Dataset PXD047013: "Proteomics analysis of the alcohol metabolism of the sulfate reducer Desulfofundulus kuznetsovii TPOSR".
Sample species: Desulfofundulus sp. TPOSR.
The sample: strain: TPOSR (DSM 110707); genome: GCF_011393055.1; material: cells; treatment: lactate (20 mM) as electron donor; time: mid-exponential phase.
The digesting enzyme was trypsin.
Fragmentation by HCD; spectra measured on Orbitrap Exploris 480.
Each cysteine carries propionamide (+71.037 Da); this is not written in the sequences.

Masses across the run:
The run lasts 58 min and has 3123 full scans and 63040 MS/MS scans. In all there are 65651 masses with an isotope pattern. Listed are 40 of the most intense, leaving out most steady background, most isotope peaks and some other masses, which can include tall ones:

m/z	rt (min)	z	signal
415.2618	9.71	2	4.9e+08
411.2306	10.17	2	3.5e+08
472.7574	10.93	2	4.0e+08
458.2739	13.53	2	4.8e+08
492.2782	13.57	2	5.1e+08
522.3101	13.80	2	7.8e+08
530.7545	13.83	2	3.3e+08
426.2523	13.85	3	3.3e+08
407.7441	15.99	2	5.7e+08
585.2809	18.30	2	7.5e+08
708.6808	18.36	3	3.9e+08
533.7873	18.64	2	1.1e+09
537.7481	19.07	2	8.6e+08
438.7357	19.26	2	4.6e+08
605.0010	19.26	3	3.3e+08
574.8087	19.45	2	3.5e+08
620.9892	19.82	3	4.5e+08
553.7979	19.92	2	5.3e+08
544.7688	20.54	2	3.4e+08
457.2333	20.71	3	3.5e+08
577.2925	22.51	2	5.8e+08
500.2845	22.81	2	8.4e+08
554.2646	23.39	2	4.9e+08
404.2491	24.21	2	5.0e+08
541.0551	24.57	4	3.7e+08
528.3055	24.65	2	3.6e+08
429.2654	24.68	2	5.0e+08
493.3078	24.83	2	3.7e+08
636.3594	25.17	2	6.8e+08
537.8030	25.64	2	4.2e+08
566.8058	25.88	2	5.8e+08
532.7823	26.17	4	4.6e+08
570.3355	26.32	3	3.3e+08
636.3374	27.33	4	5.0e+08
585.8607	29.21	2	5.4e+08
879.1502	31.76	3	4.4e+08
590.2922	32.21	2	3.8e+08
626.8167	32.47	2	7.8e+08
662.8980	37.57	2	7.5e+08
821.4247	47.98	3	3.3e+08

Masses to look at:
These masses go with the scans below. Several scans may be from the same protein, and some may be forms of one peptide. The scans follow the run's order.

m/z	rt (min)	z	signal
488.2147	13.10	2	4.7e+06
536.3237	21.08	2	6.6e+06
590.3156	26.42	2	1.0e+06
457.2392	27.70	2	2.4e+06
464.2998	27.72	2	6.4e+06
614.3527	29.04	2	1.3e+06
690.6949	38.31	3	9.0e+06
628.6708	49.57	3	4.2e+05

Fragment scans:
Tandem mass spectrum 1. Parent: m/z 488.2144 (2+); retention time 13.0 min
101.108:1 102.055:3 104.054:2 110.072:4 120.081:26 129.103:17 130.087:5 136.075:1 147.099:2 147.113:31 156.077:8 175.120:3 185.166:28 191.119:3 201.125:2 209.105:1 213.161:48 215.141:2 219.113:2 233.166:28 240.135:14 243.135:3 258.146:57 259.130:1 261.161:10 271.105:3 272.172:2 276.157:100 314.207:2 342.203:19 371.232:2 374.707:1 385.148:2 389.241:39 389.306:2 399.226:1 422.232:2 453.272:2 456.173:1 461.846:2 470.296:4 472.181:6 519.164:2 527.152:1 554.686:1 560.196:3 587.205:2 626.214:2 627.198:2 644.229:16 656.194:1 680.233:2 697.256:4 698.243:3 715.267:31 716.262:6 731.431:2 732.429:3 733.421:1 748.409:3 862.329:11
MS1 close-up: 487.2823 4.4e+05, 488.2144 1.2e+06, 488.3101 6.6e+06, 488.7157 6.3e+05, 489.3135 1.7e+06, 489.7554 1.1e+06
Hits: {"IFAGDSNDH": "99%"}
Source protein: ATP-binding protein (SAMN02745219_01082, A0A1M6E0A6, Desulfofundulus thermosubterraneus)
What each peak is: 110.07 H immonium, 120.08 F immonium, 156.08 y1, 233.17 a2, 261.16 b2, 271.11 y2, 385.15 y3, 472.18 y4, 587.21 y5, 626.21 y6-H2O, 627.20 y6-NH3, 644.23 y6, 697.26 y7-H2O, 698.24 y7-NH3, 715.27 y7, 862.33 y8

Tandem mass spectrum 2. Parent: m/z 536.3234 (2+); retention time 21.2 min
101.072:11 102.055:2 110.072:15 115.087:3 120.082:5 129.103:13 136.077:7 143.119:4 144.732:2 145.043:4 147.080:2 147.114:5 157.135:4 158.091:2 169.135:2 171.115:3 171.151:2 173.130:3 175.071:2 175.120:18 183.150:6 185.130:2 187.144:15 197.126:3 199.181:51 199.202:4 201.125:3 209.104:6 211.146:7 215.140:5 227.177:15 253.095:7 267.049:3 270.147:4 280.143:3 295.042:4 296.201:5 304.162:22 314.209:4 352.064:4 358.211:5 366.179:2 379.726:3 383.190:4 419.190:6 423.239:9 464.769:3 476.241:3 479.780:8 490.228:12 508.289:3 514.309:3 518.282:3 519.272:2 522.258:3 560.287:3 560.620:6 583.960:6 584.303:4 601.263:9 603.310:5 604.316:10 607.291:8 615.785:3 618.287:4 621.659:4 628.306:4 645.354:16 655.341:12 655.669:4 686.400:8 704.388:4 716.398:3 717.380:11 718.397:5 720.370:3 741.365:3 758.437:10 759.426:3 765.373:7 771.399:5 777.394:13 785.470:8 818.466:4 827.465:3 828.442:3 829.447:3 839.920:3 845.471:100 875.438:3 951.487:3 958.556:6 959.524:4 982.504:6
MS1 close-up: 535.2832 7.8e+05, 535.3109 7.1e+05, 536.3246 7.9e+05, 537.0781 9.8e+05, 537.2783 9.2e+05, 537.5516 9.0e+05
Hits: {"LISIMRPGGK": "99%"}
Source protein: ATP-binding protein (SAMN02745219_01082, A0A1M6E0A6, Desulfofundulus thermosubterraneus)
What each peak is: 129.10 y1-H2O, 147.11 y1, 199.18 a2, 227.18 b2, 296.20 b3-H2O, 314.21 b3, 358.21 y4, 379.73 y7^2+, 423.24 y8^2+, 479.78 y9^2+, 514.31 y5, 645.35 y6, 758.44 y7, 827.47 y8-H2O, 828.44 y8-NH3, 845.47 y8, 958.56 y9

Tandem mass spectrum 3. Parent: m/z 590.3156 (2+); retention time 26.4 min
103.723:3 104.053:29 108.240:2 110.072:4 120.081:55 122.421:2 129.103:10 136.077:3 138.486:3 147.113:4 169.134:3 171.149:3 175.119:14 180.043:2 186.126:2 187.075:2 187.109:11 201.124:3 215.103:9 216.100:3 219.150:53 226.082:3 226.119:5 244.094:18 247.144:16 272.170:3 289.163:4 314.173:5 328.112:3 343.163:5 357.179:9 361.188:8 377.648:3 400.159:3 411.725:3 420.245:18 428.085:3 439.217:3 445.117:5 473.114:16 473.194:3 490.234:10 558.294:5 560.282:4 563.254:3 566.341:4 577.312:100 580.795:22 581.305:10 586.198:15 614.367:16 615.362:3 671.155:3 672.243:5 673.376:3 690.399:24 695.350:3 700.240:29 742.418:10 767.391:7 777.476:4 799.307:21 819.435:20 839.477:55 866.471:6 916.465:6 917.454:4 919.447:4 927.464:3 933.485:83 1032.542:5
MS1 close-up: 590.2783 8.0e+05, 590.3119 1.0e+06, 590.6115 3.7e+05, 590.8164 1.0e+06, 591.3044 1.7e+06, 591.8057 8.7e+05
Hits: {"FVNELPAYAR": "99%"}
Source protein: ATP-binding protein (SAMN02745219_01082, A0A1M6E0A6, Desulfofundulus thermosubterraneus)
What each peak is: 120.08 F immonium, 136.08 Y immonium, 175.12 y1, 216.10 internal NE-CO, 219.15 a2, 226.08 internal NE-H2O, 244.09 internal NE, 247.14 b2, 289.16 y5^2+, 343.16 internal VNE, 357.18 internal NEL, 361.19 b3, 473.19 b4-NH3, 490.23 b4, 560.28 y5-NH3, 577.31 y5, 581.31 parent-H2O^2+, 673.38 y6-NH3, 690.40 y6, 819.44 y7, 916.47 b8-H2O, 917.45 b8-NH3, 933.49 y8, 1032.54 y9

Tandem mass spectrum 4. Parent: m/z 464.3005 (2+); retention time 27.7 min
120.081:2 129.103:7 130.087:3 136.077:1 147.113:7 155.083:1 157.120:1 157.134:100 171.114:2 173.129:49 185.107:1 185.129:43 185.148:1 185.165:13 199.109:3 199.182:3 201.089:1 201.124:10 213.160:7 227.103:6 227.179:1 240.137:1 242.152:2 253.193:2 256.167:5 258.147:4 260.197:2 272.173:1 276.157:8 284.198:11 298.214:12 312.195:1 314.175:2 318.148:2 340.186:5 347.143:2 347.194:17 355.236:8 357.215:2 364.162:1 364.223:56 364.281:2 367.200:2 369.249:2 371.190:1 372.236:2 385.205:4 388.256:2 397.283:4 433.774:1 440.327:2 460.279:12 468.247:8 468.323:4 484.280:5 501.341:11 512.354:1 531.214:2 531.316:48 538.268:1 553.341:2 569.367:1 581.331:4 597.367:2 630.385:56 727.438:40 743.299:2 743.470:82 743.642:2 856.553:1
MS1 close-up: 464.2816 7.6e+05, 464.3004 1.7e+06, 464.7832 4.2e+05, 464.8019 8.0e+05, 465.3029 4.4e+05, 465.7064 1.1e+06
Hits: {"AILVALAEK": "99%"}
Source protein: ATP-binding protein (SAMN02745219_01082, A0A1M6E0A6, Desulfofundulus thermosubterraneus)
What each peak is: 129.10 y1-H2O, 130.09 y1-NH3, 147.11 y1, 157.13 a2, 171.11 internal VA, 185.13 b2, 185.17 internal LV-CO, 199.18 internal IL-CO, 201.09 internal AE, 213.16 internal LV, 227.18 internal IL, 256.17 internal ALA, 258.15 y2-H2O, 276.16 y2, 284.20 internal LVA, 298.21 b3, 314.18 internal LAE, 347.19 y3, 355.24 internal VALA, 372.24 y7^2+, 397.28 b4, 440.33 a5, 460.28 y4, 468.32 b5, 531.32 y5, 630.39 y6, 743.47 y7, 856.55 y8

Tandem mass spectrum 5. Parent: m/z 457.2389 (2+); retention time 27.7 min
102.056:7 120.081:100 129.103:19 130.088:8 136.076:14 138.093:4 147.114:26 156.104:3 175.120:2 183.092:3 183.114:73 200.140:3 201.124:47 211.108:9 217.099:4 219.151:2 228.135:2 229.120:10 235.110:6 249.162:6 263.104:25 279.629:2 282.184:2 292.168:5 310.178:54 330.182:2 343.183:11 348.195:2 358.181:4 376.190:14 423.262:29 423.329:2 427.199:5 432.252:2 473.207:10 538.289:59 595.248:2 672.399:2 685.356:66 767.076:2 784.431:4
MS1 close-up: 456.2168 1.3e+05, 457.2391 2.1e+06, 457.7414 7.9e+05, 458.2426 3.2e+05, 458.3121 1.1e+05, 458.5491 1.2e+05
Hits: {"EVFDIYK": "99%"}
Source protein: ATP-binding protein (SAMN02745219_01082, A0A1M6E0A6, Desulfofundulus thermosubterraneus)
What each peak is: 102.06 a1, 120.08 F immonium, 129.10 y1-H2O, 130.09 y1-NH3, 136.08 Y immonium, 147.11 y1, 201.12 a2, 211.11 b2-H2O, 229.12 b2, 235.11 internal FD-CO, 263.10 internal FD, 292.17 y2-H2O, 310.18 y2, 343.18 y5^2+, 348.20 a3, 358.18 b3-H2O, 376.19 b3, 423.26 y3, 473.21 b4-H2O, 538.29 y4, 685.36 y5, 784.43 y6

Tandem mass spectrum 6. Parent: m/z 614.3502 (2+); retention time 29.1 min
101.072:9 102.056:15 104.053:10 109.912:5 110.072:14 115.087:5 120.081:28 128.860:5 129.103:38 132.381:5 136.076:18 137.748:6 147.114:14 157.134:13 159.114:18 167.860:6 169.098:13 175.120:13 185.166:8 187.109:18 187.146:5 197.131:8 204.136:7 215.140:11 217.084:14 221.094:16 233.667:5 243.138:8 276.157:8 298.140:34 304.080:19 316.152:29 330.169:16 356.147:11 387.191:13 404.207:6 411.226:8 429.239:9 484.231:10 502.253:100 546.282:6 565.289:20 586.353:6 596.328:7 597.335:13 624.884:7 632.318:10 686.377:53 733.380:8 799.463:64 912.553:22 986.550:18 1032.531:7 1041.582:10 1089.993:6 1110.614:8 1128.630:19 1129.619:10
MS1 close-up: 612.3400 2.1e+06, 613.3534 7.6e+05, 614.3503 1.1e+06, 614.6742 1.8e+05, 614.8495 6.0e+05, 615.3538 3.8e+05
Hits: {"VSEILALPEEK": "99%"}
Source protein: ATP-binding protein (SAMN02745219_01082, A0A1M6E0A6, Desulfofundulus thermosubterraneus)
What each peak is: 102.06 E immonium, 129.10 y1-H2O, 147.11 y1, 159.11 a2, 169.10 b2-H2O, 187.11 b2, 217.08 internal SE, 276.16 y2, 298.14 b3-H2O, 316.15 b3, 330.17 internal SEI, 356.15 internal PEE, 387.19 y3-H2O, 411.23 b4-H2O, 429.24 b4, 502.25 y4, 597.34 y5-H2O, 686.38 y6, 799.46 y7, 912.55 y8, 1041.58 y9, 1110.61 y10-H2O, 1128.63 y10

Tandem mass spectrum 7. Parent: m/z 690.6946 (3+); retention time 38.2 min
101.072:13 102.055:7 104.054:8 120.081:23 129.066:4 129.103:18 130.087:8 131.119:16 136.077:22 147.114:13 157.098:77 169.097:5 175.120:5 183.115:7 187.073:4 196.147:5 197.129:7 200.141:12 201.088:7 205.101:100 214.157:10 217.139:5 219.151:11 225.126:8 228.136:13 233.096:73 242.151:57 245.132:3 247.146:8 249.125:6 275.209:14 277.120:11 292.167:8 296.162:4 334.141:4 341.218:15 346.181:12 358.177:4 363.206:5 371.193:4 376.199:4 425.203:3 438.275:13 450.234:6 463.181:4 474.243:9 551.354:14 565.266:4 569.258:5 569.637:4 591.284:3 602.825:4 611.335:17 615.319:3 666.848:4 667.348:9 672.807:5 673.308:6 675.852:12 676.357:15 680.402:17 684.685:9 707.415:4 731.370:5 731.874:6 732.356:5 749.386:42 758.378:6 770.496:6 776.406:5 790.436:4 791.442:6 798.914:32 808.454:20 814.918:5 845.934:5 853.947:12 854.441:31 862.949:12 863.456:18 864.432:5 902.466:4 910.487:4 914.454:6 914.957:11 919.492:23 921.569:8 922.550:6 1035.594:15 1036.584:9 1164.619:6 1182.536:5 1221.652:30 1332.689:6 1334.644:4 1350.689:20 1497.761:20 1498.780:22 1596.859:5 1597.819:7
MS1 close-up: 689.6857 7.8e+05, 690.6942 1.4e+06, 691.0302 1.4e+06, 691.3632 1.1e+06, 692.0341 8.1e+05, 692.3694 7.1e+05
Hits: {"TMLQVFEGENLQELYKK": "99%"}
Source protein: ATP-binding protein (SAMN02745219_01082, A0A1M6E0A6, Desulfofundulus thermosubterraneus)
What each peak is: 101.07 Q immonium, 102.06 E immonium, 104.05 M immonium, 120.08 F immonium, 129.10 y1-H2O, 130.09 y1-NH3, 136.08 Y immonium, 147.11 y1, 187.07 internal EG, 200.14 internal QV-CO, 205.10 a2, 214.16 internal LQ-CO, 217.14 internal ML-CO, 219.15 internal VF-CO, 228.14 internal QV, 233.10 b2, 242.15 internal LQ, 245.13 internal ML, 247.15 internal VF, 249.13 internal FE-CO, 275.21 y2, 277.12 internal FE, 292.17 internal YK, 334.14 internal FEG, 341.22 internal LQV, 346.18 b3, 371.19 internal LQE, 438.28 y3, 463.18 internal FEGE, 474.24 b4, 551.35 y4, 602.83 y10-NH3^2+, 611.34 y10^2+, 666.85 y11-H2O^2+, 667.35 y11-NH3^2+, 675.85 y11^2+, 676.36 y11^2+ isotope, 680.40 y5, 684.69 parent-H2O^3+, 749.39 y12^2+, 790.44 y6-H2O, 791.44 y6-NH3, 798.91 y13^2+, 808.45 y6, 853.95 y14-H2O^2+, 854.44 y14-NH3^2+, 862.95 y14^2+, 863.46 y14^2+ isotope, 910.49 y15-H2O^2+, 919.49 y15^2+, 1035.59 y8, 1164.62 y9, 1221.65 y10, 1332.69 y11-H2O, 1350.69 y11, 1497.76 y12, 1596.86 y13

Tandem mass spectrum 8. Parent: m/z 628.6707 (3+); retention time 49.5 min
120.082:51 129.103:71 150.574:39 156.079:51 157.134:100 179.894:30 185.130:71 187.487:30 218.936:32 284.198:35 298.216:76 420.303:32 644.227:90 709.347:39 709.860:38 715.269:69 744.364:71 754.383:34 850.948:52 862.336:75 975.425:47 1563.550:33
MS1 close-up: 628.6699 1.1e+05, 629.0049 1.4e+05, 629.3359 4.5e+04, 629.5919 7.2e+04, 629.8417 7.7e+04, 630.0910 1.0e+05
Relative to scan 1, the neutral mass is about 908.58 Da heavier. Recurring here: scan 1's y1, y6, y7 and y8.
Hits: {"AILVALAEKIFAGDSNDH": "90%"}
Source protein: ATP-binding protein (SAMN02745219_01082, A0A1M6E0A6, Desulfofundulus thermosubterraneus)
What each peak is: 120.08 F immonium, 156.08 y1, 157.13 a2, 185.13 b2, 284.20 internal LVA, 298.22 b3, 644.23 y6, 715.27 y7, 744.36 y14^2+, 862.34 y8, 975.43 y9

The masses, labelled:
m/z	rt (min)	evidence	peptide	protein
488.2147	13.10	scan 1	IFAGDSNDH	ATP-binding protein (A0A1M6E0A6)
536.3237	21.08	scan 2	LISIMRPGGK	ATP-binding protein (A0A1M6E0A6)
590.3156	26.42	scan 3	FVNELPAYAR	ATP-binding protein (A0A1M6E0A6)
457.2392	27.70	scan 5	EVFDIYK	ATP-binding protein (A0A1M6E0A6)
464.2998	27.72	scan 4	AILVALAEK	ATP-binding protein (A0A1M6E0A6)
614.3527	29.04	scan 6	VSEILALPEEK	ATP-binding protein (A0A1M6E0A6)
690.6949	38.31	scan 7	TMLQVFEGENLQELYKK	ATP-binding protein (A0A1M6E0A6)
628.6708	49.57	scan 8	AILVALAEKIFAGDSNDH	ATP-binding protein (A0A1M6E0A6)

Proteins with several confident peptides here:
- Scans 1, 2, 3, 4, 5, 6, 7 and 8: 8 peptides of ATP-binding protein (SAMN02745219_01082, A0A1M6E0A6, Desulfofundulus thermosubterraneus). These scans cover residues 849-855, 884-893, 970-986, 1075-1084, 1104-1114 and 1117-1134 of its 1134 residues.